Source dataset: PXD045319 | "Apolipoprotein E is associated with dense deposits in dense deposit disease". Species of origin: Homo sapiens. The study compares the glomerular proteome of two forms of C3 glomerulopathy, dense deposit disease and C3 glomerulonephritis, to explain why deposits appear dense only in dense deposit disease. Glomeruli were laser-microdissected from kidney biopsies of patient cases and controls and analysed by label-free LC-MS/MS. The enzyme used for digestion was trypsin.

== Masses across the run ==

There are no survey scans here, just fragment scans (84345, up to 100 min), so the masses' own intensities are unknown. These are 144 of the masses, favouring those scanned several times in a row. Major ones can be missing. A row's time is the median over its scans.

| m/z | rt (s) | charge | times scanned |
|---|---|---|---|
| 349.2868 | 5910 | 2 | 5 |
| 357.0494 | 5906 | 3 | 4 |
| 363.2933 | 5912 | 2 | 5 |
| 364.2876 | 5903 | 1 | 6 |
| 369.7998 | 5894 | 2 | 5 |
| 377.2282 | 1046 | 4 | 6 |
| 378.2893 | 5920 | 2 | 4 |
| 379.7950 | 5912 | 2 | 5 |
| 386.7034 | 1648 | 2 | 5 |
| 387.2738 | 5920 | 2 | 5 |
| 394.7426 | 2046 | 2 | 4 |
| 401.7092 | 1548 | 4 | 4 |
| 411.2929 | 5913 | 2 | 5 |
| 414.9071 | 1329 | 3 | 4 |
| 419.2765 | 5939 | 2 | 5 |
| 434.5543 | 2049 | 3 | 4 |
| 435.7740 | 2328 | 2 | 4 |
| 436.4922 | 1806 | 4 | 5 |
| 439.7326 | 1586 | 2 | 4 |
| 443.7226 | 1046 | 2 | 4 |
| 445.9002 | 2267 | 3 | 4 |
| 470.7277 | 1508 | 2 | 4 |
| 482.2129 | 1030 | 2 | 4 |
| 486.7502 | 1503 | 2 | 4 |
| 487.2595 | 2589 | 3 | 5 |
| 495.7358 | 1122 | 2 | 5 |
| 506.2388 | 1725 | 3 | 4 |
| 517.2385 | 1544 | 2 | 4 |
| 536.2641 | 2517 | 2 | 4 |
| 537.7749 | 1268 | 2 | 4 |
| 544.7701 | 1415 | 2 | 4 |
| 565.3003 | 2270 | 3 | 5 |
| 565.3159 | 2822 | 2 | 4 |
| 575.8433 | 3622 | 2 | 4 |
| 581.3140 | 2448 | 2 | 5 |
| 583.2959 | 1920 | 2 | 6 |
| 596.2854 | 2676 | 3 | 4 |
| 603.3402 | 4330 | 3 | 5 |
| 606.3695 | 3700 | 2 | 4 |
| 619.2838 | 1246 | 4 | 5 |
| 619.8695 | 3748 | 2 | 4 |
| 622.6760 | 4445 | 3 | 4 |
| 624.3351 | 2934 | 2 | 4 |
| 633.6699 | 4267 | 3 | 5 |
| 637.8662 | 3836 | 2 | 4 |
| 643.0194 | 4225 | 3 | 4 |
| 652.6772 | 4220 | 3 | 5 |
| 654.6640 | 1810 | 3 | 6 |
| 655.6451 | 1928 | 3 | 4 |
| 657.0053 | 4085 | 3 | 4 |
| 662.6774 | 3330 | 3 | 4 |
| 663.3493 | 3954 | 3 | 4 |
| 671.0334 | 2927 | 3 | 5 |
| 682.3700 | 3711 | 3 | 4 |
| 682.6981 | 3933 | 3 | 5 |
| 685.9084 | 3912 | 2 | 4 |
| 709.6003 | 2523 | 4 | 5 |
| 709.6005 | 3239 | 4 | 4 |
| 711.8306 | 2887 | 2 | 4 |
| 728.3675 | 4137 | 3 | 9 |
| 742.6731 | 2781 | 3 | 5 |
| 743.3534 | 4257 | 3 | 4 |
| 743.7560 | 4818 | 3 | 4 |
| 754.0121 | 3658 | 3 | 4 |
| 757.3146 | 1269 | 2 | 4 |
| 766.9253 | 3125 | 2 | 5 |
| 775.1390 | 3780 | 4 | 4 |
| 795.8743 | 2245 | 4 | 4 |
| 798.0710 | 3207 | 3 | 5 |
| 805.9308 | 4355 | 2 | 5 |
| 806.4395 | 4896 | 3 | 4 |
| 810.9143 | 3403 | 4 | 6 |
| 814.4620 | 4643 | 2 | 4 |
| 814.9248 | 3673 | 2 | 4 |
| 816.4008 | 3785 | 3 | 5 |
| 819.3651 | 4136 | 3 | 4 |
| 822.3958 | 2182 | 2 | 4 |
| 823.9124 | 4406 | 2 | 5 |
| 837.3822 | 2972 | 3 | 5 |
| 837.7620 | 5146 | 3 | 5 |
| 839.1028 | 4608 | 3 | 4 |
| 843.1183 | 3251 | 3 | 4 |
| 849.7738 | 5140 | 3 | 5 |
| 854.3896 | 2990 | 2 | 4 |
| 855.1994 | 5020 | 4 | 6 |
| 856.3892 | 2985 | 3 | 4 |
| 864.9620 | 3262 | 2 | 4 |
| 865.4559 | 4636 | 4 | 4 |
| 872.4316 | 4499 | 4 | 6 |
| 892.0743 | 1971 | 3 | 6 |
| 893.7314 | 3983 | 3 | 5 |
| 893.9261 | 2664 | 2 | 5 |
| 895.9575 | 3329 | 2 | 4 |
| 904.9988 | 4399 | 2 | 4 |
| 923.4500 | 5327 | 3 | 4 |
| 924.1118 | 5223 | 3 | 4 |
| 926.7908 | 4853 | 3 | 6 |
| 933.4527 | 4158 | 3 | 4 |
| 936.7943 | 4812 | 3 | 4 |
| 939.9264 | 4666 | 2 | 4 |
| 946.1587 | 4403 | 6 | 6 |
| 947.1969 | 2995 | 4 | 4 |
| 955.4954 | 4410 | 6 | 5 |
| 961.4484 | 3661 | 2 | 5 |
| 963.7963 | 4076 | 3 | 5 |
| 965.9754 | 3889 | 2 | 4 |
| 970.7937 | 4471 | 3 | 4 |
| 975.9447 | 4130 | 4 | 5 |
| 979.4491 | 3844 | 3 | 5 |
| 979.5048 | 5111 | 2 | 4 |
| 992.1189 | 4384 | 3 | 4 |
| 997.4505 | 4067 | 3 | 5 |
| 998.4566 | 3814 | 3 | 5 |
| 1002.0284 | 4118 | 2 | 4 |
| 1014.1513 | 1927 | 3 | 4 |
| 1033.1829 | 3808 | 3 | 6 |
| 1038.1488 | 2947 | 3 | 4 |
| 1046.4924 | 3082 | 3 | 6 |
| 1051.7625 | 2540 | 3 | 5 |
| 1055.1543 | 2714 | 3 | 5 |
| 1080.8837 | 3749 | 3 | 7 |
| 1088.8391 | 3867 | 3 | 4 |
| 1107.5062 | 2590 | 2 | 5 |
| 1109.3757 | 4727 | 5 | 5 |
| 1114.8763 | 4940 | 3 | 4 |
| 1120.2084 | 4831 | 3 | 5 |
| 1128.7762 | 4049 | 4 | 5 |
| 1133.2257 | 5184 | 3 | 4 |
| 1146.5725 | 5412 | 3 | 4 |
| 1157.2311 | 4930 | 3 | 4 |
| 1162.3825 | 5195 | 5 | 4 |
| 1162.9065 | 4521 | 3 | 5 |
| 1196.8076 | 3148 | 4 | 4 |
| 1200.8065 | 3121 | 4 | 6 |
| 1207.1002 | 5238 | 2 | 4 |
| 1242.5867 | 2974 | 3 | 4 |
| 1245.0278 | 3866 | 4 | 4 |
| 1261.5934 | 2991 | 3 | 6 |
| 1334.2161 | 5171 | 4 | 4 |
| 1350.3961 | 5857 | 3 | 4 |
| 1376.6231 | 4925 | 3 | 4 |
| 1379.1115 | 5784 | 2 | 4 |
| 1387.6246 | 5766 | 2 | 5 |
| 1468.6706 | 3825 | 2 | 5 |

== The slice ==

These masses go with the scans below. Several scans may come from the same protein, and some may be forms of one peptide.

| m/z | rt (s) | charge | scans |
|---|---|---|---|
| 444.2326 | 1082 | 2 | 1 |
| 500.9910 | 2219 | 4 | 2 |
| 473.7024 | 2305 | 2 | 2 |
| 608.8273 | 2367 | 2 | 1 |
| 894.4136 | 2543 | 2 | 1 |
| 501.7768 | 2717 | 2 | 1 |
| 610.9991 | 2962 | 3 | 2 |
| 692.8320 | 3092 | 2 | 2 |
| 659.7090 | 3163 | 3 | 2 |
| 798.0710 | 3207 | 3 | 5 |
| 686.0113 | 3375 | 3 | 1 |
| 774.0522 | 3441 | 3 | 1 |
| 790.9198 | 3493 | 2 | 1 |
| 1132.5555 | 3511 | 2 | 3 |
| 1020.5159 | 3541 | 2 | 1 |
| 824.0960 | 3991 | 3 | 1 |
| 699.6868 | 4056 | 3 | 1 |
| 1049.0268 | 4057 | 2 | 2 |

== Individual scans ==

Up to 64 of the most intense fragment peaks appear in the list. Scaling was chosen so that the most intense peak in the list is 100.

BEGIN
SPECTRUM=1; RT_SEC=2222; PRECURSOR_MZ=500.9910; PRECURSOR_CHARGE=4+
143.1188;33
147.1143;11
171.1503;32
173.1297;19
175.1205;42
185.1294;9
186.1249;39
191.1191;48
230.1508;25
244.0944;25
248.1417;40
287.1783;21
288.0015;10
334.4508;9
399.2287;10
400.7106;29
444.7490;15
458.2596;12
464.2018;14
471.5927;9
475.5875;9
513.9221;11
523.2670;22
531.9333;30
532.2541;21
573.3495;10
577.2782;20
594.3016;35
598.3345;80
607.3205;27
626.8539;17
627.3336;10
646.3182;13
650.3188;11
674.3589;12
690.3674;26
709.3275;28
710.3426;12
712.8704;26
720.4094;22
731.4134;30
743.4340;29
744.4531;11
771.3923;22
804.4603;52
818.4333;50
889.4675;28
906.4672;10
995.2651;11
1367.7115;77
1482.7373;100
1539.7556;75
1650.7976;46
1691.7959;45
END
What each peak is:
175.1205	y1 +R
573.3495	y4 +ELR
287.1783	y4^2
444.7490	y7^2 +TVD
598.3345	y9^2 +H(+57.02)I
399.2287	y9^3
626.8539	y10^2 +G
1367.7115	y11 +D
712.8704	y12^2 +G
475.5875	y12^3
1539.7556	y13 +D
513.9221	y13^3
1650.7976	y14-17
191.1191	a2
Top hit: AFDQDGDGH(+57.02)ITVDELRR (about even); else (+57.02)-AFDQDGDGHITVDELRR (less likely)

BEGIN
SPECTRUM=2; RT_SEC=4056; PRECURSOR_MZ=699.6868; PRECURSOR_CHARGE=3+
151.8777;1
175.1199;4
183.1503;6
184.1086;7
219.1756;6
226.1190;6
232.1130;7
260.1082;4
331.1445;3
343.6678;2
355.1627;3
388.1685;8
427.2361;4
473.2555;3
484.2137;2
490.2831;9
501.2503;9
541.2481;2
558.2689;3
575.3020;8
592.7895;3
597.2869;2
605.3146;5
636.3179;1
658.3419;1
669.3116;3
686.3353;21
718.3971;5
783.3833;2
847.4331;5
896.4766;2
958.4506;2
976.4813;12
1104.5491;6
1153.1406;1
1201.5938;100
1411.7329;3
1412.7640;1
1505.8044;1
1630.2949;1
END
What each peak is:
175.1199	y1 +R
490.2831	y4 +AMI
605.3146	y5 +D
718.3971	y6 +L
847.4331	y7 +E
976.4813	y8 +E
1104.5491	y9 +Q
1201.5938	y10 +P
1411.7329	y12 +PL
260.1082	b2 +(+57.02)-AM
331.1445	b3 +A
388.1685	b4 +G
501.2503	b5 +L
558.2689	b6 +G
686.3353	b7 +Q
783.3833	b8 +P
896.4766	b9 +L
473.2555	y4-17
592.7895	y10-17^2
669.3116	b7-17
232.1130	a2
658.3419	a7
226.1190	internal QP
355.1627	internal PQE
597.2869	internal PQEEL
Top hit: (+57.02)-AMAGLGQPLPQEELDAMIR (more likely than not)

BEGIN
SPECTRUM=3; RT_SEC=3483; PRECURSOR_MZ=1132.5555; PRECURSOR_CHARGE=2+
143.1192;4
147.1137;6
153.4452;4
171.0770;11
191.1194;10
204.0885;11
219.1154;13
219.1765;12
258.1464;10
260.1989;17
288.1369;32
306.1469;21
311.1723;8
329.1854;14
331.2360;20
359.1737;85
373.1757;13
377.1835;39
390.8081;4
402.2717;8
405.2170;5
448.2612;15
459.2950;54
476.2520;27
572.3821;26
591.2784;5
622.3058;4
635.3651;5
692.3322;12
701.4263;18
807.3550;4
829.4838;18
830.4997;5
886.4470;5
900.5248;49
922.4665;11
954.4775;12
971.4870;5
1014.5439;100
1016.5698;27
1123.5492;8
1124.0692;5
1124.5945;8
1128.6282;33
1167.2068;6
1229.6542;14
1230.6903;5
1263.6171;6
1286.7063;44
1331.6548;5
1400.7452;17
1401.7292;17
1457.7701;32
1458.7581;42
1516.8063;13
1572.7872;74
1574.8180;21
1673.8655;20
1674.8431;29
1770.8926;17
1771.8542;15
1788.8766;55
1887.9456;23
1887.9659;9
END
What each peak is:
147.1137	y1 +K
260.1989	y2 +L
331.2360	y3 +A
402.2717	y4 +A
459.2950	y5 +G
572.3821	y6 +L
701.4263	y7 +E
829.4838	y8 +Q
900.5248	y9 +A
1128.6282	y11 +IN(+0.98)
1286.7063	y13 +GT
1400.7452	y14 +N
1457.7701	y15 +G
1572.7872	y16 +D
1673.8655	y17 +T
1788.8766	y18 +D
1887.9456	y19 +V
219.1154	b2 +AF
306.1469	b3 +S
377.1835	b4 +A
476.2520	b5 +V
591.2784	b6 +D
692.3322	b7 +T
807.3550	b8 +D
1770.8926	y18-18
1771.8542	y18-17
971.4870	y20-17^2
288.1369	b3-18
359.1737	b4-18
191.1194	a2
448.2612	a5
1123.5492	precursor-18^2
1124.0692	precursor-17^2
258.1464	internal SAV
373.1757	internal SAVD
405.2170	internal FSAV
Top hit: AFSAVDTDGNGTIN(+0.98)AQELGAALK (almost certain)

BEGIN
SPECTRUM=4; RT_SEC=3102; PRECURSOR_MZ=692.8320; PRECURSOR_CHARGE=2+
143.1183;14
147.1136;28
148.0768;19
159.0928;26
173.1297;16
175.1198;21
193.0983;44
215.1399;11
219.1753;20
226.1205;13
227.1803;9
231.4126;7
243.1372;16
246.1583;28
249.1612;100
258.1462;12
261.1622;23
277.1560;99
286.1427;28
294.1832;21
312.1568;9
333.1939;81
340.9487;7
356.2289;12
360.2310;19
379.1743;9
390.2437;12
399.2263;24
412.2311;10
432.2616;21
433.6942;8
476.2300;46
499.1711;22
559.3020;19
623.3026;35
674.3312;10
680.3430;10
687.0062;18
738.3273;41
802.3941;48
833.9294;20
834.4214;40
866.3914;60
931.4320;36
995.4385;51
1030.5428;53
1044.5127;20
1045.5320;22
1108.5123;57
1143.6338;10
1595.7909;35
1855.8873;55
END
What each peak is:
175.1198	y1 +R
379.1743	y3 +GM(+15.99)
476.2300	y4 +P
623.3026	y5 +F
312.1568	y5^2
738.3273	y6 +D
866.3914	y7 +Q
433.6942	y7^2
995.4385	y8 +E
1108.5123	y9 +L
277.1560	b2 +YL
390.2437	b3 +L
412.2311	y4-64
559.3020	y5-64
674.3312	y6-64
931.4320	y8-64
1044.5127	y9-64
249.1612	a2
Top hit: YLLEQDFPGM(+15.99)R (almost certain)

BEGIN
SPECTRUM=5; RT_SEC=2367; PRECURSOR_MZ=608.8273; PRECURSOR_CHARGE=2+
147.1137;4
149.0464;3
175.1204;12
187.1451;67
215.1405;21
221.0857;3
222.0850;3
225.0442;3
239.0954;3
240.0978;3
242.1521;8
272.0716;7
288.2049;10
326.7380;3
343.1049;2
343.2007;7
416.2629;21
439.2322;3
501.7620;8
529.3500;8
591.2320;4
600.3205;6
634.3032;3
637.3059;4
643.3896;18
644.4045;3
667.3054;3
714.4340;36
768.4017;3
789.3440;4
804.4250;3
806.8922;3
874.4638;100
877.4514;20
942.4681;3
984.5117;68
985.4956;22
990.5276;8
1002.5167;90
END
What each peak is:
175.1204	y1 +R
288.2049	y2 +L
416.2629	y3 +Q
529.3500	y4 +I
643.3896	y5 +N
714.4340	y6 +A
874.4638	y7 +C(+57.02)
1002.5167	y8 +Q
501.7620	y8^2
215.1405	b2 +TL
343.2007	b3 +Q
985.4956	y8-17
187.1451	a2
600.3205	precursor-17^2
242.1521	internal LQ
Top hit: TLQC(+57.02)ANIQLR (almost certain)

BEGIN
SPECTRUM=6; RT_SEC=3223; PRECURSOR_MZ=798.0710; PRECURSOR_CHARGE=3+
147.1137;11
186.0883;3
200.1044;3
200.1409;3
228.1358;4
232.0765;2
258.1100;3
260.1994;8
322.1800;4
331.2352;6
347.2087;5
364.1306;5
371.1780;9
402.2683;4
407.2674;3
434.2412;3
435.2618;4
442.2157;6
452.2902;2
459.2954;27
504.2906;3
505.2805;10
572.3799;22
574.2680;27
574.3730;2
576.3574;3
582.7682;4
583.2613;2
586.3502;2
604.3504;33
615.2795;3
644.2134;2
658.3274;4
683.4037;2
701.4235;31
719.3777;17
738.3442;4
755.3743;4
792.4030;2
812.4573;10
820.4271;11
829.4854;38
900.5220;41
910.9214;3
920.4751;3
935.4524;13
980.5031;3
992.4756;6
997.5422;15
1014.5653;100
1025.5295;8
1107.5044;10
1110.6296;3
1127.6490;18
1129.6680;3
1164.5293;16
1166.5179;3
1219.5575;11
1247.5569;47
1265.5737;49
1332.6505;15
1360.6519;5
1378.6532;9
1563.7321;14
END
Against scan 3, this peptide measures about 128.09 Da heavier. Recurring here: that scan's y1, y2, y3, y5, y6, y7, y8 and y9. Shifted by that mass: scan 3's b2 to 347.2087 (b3 here), b3 to 434.2412 (b4 here), b4 to 505.2805 (b5 here), b5 to 604.3504 (b6 here), b6 to 719.3777 (b7 here).
What each peak is:
147.1137	y1 +K
260.1994	y2 +L
331.2352	y3 +A
459.2954	y5 +GA
572.3799	y6 +L
701.4235	y7 +E
829.4854	y8 +Q
900.5220	y9 +A
1014.5653	y10 +N
1127.6490	y11 +I
755.3743	y23^3
200.1409	b2 +KA
347.2087	b3 +F
434.2412	b4 +S
505.2805	b5 +A
604.3504	b6 +V
719.3777	b7 +D
820.4271	b8 +T
935.4524	b9 +D
992.4756	b10 +G
1107.5044	b11 +N(+0.98)
1164.5293	b12 +G
582.7682	b12^2
1265.5737	b13 +T
1378.6532	b14 +I
1563.7321	b16 +NA
910.9214	b18^2 +QE
812.4573	y8-17
997.5422	y10-17
1110.6296	y11-17
1247.5569	b13-18
1360.6519	b14-18
738.3442	b15-17^2
576.3574	a6
792.4030	precursor-17^3
186.0883	internal NA
200.1044	internal AQ
228.1358	internal IN
258.1100	internal QE
Top hit: KAFSAVDTDGN(+0.98)GTINAQELGAALK (almost certain)

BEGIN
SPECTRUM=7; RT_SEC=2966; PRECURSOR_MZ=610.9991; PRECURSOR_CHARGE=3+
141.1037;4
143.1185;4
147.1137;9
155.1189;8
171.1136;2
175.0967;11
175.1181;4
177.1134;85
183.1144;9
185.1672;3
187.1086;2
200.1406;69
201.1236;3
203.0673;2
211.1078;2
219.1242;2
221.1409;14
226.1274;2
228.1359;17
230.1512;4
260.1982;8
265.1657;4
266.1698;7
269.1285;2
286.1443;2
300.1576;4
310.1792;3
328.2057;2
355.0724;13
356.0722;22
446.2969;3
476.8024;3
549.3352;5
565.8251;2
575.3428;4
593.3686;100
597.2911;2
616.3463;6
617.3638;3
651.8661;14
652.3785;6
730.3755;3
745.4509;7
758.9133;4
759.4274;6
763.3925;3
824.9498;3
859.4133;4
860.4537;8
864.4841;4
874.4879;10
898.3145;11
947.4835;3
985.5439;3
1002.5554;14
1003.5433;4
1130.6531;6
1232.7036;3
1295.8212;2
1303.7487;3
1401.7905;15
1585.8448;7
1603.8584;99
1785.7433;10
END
What each peak is:
147.1137	y1 +K
260.1982	y2 +L
446.2969	y4 +SV
575.3428	y5 +E
745.4509	y7 +GL
874.4879	y8 +E
1002.5554	y9 +Q
1130.6531	y10 +K
565.8251	y10^2
616.3463	y11^2 +T
651.8661	y12^2 +A
1401.7905	y13 +V
758.9133	y14^2 +D
1603.8584	y15 +S
228.1359	b2 +NL
1585.8448	y15-18
211.1078	b2-17
200.1406	a2
143.1185	internal VA-28
171.1136	internal VA
183.1144	internal LS-18
187.1086	internal SV
201.1236	internal LS
203.0673	internal SD
230.1512	internal TK
300.1576	internal EGL
Top hit: NLSDVATKQEGLESVLK (almost certain)

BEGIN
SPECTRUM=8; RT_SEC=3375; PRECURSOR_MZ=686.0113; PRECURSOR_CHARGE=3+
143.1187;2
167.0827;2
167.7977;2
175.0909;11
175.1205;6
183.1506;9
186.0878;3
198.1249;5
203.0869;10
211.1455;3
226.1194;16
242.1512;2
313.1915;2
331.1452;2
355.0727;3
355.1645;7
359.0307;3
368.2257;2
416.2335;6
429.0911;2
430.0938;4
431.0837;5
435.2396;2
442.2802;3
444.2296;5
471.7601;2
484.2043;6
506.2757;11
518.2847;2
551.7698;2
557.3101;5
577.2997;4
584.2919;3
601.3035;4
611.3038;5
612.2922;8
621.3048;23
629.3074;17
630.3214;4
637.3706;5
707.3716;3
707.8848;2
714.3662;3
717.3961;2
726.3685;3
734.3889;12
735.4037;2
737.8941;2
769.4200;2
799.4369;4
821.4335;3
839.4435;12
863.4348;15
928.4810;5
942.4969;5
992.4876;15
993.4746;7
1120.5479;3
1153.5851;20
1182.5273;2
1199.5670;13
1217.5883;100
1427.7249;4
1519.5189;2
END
What each peak is:
175.1205	y1 +R
435.2396	y3 +M(+15.99)I
506.2757	y4 +A
621.3048	y5 +D
734.3889	y6 +L
863.4348	y7 +E
992.4876	y8 +E
1120.5479	y9 +Q
1217.5883	y10 +P
1427.7249	y12 +PL
714.3662	y12^2
203.0869	b2 +AM
331.1452	b4 +AG
444.2296	b5 +L
629.3074	b7 +GQ
726.3685	b8 +P
839.4435	b9 +L
442.2802	y4-64
557.3101	y5-64
799.4369	y7-64
928.4810	y8-64
551.7698	y9-18^2
1153.5851	y10-64
1199.5670	y10-18
611.3038	b7-18
612.2922	b7-17
821.4335	b9-18
175.0909	a2
416.2335	a5
183.1506	internal PL-28
186.0878	internal GQ
198.1249	internal QP-28
211.1455	internal PL
226.1194	internal QP
242.1512	internal AGL
355.1645	internal PQE
484.2043	internal PQEE
Top hit: AMAGLGQPLPQEELDAM(+15.99)IR (almost certain)

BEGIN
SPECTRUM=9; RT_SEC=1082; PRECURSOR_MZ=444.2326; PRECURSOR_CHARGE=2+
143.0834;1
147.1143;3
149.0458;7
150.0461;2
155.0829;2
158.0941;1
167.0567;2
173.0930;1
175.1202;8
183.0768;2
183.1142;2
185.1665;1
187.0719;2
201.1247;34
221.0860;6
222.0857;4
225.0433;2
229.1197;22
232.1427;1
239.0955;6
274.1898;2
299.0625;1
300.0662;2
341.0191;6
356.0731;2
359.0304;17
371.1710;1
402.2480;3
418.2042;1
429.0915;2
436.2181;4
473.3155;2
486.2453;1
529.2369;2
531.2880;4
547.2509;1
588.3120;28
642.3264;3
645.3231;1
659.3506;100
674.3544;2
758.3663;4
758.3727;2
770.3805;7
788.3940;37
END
What each peak is:
175.1202	y1 +R
274.1898	y2 +V
402.2480	y3 +Q
531.2880	y4 +E
588.3120	y5 +G
659.3506	y6 +A
788.3940	y7 +E
229.1197	b2 +VE
158.0941	y1-17
642.3264	y6-17
770.3805	y7-18
201.1247	a2
187.0719	internal GE
Top hit: VEAGEQVR (almost certain)

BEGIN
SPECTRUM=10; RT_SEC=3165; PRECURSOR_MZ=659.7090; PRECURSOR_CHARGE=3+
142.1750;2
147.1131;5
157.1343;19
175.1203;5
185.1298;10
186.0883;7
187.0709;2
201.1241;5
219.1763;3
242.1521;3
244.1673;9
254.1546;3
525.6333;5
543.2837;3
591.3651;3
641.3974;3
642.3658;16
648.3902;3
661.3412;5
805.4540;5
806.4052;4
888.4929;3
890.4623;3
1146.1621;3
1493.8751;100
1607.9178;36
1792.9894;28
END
What each peak is:
147.1131	y1 +K
244.1673	y2 +P
591.3651	y11^2
648.3902	y12^2 +N
1493.8751	y14 +PT
1607.9178	y15 +N
1792.9894	y17 +GQ
185.1298	b2 +AL
242.1521	b3 +G
888.4929	y17-17^2
157.1343	a2
186.0883	internal GQ
Top hit: ALGQNPTNAEVLK(+14.02)VLGNPK (less likely); else ALGQNPTNAE(+14.02)VLKVLGNPK (less likely)

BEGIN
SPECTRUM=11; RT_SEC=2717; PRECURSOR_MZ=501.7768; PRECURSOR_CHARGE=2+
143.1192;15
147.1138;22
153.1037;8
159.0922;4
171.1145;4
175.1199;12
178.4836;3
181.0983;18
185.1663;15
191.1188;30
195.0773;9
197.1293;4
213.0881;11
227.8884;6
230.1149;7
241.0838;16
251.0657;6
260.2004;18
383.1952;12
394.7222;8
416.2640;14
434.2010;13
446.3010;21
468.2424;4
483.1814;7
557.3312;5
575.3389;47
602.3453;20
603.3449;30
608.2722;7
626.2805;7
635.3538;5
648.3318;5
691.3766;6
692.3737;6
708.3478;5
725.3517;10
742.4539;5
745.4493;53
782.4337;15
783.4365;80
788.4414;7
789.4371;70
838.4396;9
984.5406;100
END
Compared with scan 7, this peptide measures about 828.44 Da lighter. Recurring here: scan 7's y1, y2, y4, y5 and y7.
What each peak is:
147.1138	y1 +K
260.2004	y2 +L
446.3010	y4 +SV
575.3389	y5 +E
745.4493	y7 +GL
557.3312	y5-18
241.0838	b2-17
626.2805	b6-18
725.3517	b7-18
838.4396	b8-18
230.1149	a2
Top hit: QEGLESVLK (almost certain)

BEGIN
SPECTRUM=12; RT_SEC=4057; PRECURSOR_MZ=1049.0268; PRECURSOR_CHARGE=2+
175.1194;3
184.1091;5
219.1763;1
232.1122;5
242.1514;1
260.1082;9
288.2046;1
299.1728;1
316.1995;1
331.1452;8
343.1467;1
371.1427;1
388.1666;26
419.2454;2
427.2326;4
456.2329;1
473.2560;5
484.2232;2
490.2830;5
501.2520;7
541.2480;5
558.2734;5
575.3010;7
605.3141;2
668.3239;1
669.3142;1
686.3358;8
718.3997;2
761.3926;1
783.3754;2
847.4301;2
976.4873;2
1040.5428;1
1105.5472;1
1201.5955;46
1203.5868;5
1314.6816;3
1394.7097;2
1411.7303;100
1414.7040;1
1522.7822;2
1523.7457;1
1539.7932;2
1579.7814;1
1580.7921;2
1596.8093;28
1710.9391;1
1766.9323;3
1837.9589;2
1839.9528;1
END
What each peak is:
175.1194	y1 +R
288.2046	y2 +I
419.2454	y3 +M
490.2830	y4 +A
605.3141	y5 +D
718.3997	y6 +L
976.4873	y8 +EE
1201.5955	y10 +PQ
1314.6816	y11 +L
1411.7303	y12 +P
1539.7932	y13 +Q
1596.8093	y14 +G
1766.9323	y16 +GL
1837.9589	y17 +A
260.1082	b2 +(+57.02)-AM
331.1452	b3 +A
388.1666	b4 +G
501.2520	b5 +L
558.2734	b6 +G
686.3358	b7 +Q
473.2560	y4-17
1394.7097	y12-17
761.3926	y13-18^2
1579.7814	y14-17
668.3239	b7-18
232.1122	a2
242.1514	internal AGL
299.1728	internal LGQ
1580.7921	y14-17 iso1
Top hit: (+57.02)-AMAGLGQPLPQEELDAMIR (about even); else AM(+57.02)AGLGQPLPQEELDAMIR (less likely)

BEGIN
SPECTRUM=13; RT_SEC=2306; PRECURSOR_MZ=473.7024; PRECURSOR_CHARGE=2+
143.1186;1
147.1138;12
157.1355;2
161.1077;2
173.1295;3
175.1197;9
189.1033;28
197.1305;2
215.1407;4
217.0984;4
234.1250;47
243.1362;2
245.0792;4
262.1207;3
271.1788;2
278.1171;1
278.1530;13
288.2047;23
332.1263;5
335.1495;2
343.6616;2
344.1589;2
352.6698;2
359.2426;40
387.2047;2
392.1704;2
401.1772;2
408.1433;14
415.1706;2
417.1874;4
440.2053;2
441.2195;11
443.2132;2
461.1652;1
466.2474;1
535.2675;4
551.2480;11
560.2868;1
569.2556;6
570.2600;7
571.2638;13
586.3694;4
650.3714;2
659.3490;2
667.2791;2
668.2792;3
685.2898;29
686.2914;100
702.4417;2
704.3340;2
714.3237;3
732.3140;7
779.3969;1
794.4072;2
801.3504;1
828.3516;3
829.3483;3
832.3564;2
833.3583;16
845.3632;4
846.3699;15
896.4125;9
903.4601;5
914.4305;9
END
What each peak is: none
Top hit: no confident match

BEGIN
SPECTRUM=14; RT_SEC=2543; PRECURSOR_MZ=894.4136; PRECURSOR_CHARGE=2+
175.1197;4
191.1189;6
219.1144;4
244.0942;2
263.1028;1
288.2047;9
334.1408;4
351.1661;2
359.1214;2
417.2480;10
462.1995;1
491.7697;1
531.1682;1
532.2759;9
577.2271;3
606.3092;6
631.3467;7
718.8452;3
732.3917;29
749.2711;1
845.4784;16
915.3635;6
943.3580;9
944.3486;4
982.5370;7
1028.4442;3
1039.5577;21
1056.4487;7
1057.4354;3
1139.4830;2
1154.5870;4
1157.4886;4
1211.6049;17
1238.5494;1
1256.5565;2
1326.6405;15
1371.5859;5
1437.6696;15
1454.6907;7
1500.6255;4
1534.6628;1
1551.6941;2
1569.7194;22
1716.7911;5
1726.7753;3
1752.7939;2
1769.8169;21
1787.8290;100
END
What each peak is:
175.1197	y1 +R
288.2047	y2 +L
417.2480	y3 +E
532.2759	y4 +D
631.3467	y5 +V
732.3917	y6 +T
845.4784	y7 +I
982.5370	y8 +H
491.7697	y8^2
1039.5577	y9 +G
1154.5870	y10 +D
1211.6049	y11 +G
606.3092	y11^2
1326.6405	y12 +D
1454.6907	y13 +Q
1569.7194	y14 +D
1716.7911	y15 +F
219.1144	b2 +AF
334.1408	b3 +D
462.1995	b4 +Q
577.2271	b5 +D
749.2711	b7 +GD
943.3580	b9 +GH
1056.4487	b10 +I
1157.4886	b11 +T
1256.5565	b12 +V
1371.5859	b13 +D
1500.6255	b14 +E
1437.6696	y13-17
718.8452	y13-18^2
1551.6941	y14-18
1139.4830	b11-18
1238.5494	b12-18
191.1189	a2
915.3635	a9
1028.4442	a10
1787.8290	precursor
244.0942	internal DQ
263.1028	internal FD
359.1214	internal DQD
Top hit: AFDQDGDGHITVDELR (almost certain)

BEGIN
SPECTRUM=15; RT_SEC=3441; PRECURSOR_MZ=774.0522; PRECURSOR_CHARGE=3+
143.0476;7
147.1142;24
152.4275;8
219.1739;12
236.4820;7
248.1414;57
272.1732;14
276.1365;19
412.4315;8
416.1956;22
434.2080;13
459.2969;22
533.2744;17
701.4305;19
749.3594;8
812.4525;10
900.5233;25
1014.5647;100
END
What each peak is:
147.1142	y1 +K
459.2969	y5
701.4305	y7 +EL
900.5233	y9 +AQ
1014.5647	y10 +N
276.1365	b2 +(+57.02)-AF
434.2080	b4 +SA
533.2744	b5 +V
749.3594	b7 +DT
812.4525	y8-17
416.1956	b4-18
248.1414	a2
Top hit: (+57.02)-AFSAVDTDGNGTINAQELGAALK (about even)

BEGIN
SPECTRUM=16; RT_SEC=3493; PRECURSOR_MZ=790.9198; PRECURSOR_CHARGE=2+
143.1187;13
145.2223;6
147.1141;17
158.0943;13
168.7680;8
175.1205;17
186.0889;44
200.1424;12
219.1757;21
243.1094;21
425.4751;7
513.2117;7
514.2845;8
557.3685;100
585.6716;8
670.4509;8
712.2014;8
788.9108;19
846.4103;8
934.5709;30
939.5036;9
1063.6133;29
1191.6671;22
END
What each peak is:
147.1141	y1 +K
557.3685	y5
670.4509	y6 +I
934.5709	y8 +YT
1063.6133	y9 +E
1191.6671	y10 +Q
186.0889	b2 +NA
243.1094	b3 +G
158.0943	a2
Top hit: NAGFQEYTIPITVK (almost certain)

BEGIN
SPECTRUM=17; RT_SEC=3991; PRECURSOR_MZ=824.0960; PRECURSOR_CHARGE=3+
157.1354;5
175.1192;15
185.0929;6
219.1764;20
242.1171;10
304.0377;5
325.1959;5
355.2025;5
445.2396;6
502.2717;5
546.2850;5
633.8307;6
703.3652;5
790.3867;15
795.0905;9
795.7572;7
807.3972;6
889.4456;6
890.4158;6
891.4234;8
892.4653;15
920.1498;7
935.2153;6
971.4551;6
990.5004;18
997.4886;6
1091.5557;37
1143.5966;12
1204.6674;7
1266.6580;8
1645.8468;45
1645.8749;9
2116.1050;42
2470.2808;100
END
What each peak is:
175.1192	y1 +R
703.3652	y5
790.3867	y6 +S
889.4456	y7 +V
445.2396	y7^2
990.5004	y8 +T
1091.5557	y9 +T
546.2850	y9^2
1645.8468	y15
2116.1050	y19
1143.5966	y21^2 +GL
795.0905	y22^3 +P
185.0929	b2 +SP
242.1171	b3 +G
355.2025	b4 +L
502.2717	b5 +F
1266.6580	b13
633.8307	b13^2
2470.2808	precursor
Top hit: SPGLFSVHPSTGVITTVSHYLDR (almost certain)

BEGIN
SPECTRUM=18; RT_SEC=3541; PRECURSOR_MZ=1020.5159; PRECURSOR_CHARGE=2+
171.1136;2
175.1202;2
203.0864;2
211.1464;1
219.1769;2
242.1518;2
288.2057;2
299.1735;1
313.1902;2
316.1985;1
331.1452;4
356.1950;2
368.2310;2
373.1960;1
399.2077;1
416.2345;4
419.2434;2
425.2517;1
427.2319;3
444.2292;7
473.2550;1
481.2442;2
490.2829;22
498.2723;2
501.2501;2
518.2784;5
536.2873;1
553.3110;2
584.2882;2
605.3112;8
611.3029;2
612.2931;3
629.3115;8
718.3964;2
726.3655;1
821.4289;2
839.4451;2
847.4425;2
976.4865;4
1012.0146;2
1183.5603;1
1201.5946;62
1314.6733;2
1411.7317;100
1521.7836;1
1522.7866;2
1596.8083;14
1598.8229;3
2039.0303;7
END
Compared with scan 8, the neutral mass is about 15.99 Da lighter. The peaks in common include that scan's b2, b4, b5, b7, b8, b9 and y1. Shifted by that mass: scan 8's y3 to 419.2434, y4 to 490.2829, y5 to 605.3112, y6 to 718.3964, y7 to 847.4425.
What each peak is:
175.1202	y1 +R
288.2057	y2 +I
419.2434	y3 +M
490.2829	y4 +A
605.3112	y5 +D
718.3964	y6 +L
847.4425	y7 +E
976.4865	y8 +E
1201.5946	y10 +PQ
1314.6733	y11 +L
1411.7317	y12 +P
1596.8083	y14 +GQ
203.0864	b2 +AM
331.1452	b4 +AG
444.2292	b5 +L
501.2501	b6 +G
629.3115	b7 +Q
726.3655	b8 +P
839.4451	b9 +L
473.2550	y4-17
1521.7836	y13-18
611.3029	b7-18
821.4289	b9-18
416.2345	a5
1012.0146	precursor-17^2
171.1136	internal GL
211.1464	internal PL
242.1518	internal AGL
299.1735	internal LGQ
356.1950	internal GLGQ
1522.7866	y13-18 iso1
Top hit: AMAGLGQPLPQEELDAMIR (almost certain)

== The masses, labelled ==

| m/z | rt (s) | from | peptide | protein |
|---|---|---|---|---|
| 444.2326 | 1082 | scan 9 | VEAGEQVR | KLK13 |
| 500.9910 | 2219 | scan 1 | AFDQDGDGH(+57.02)ITVDELRR (only a guess) | CALML5, a contaminant, if the peptide is right |
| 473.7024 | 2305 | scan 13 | not assigned | - |
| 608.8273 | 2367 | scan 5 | TLQC(+57.02)ANIQLR | KLK13 |
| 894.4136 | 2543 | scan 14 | AFDQDGDGHITVDELR | CALML5, a contaminant |
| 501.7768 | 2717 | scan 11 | QEGLESVLK | JUP |
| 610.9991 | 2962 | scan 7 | NLSDVATKQEGLESVLK | JUP |
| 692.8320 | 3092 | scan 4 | YLLEQDFPGM(+15.99)R | EHD3 (or a close relative) |
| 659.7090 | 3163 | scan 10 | ALGQNPTNAEVLK(+14.02)VLGNPK (only a guess) | MYL6 (or a close relative), if the peptide is right |
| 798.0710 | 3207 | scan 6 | KAFSAVDTDGN(+0.98)GTINAQELGAALK | CALML5, a contaminant |
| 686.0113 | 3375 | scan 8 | AMAGLGQPLPQEELDAM(+15.99)IR | CALML5, a contaminant |
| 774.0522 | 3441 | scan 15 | (+57.02)-AFSAVDTDGNGTINAQELGAALK (only a guess) | CALML5, a contaminant, if the peptide is right |
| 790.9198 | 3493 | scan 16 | NAGFQEYTIPITVK | DSC3, a contaminant |
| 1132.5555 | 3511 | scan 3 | AFSAVDTDGNGTIN(+0.98)AQELGAALK | CALML5, a contaminant |
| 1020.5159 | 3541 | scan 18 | AMAGLGQPLPQEELDAMIR | CALML5, a contaminant |
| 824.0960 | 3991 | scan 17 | SPGLFSVHPSTGVITTVSHYLDR | DSC3, a contaminant |
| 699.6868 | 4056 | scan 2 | (+57.02)-AMAGLGQPLPQEELDAMIR (uncertain) | CALML5, a contaminant, if the peptide is right |
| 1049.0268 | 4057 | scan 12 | (+57.02)-AMAGLGQPLPQEELDAMIR (uncertain) | CALML5, a contaminant, if the peptide is right |

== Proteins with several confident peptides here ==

- Scans 3, 6, 8, 14 and 18: 4 peptides of Calmodulin-like protein 5 (CALML5, Q9NZT1), a common contaminant. These scans cover residues 15-38, 89-104 and 106-124 of its 146 residues. Scans 1, 2, 12 and 15 may belong here too.
- Scans 5 and 9: 2 peptides of Kallikrein-13 (KLK13, Q9UKR3). These scans cover residues 94-101 and 175-184 of its 277 residues.
- Scans 7 and 11: 2 peptides of Junction plakoglobin (JUP, P14923). These scans cover residues 378-394 of its 745 residues.
- Scans 16 and 17: 2 peptides of Desmocollin-3 (DSC3, Q14574), a common contaminant. These scans cover residues 291-313 and 640-653 of its 896 residues.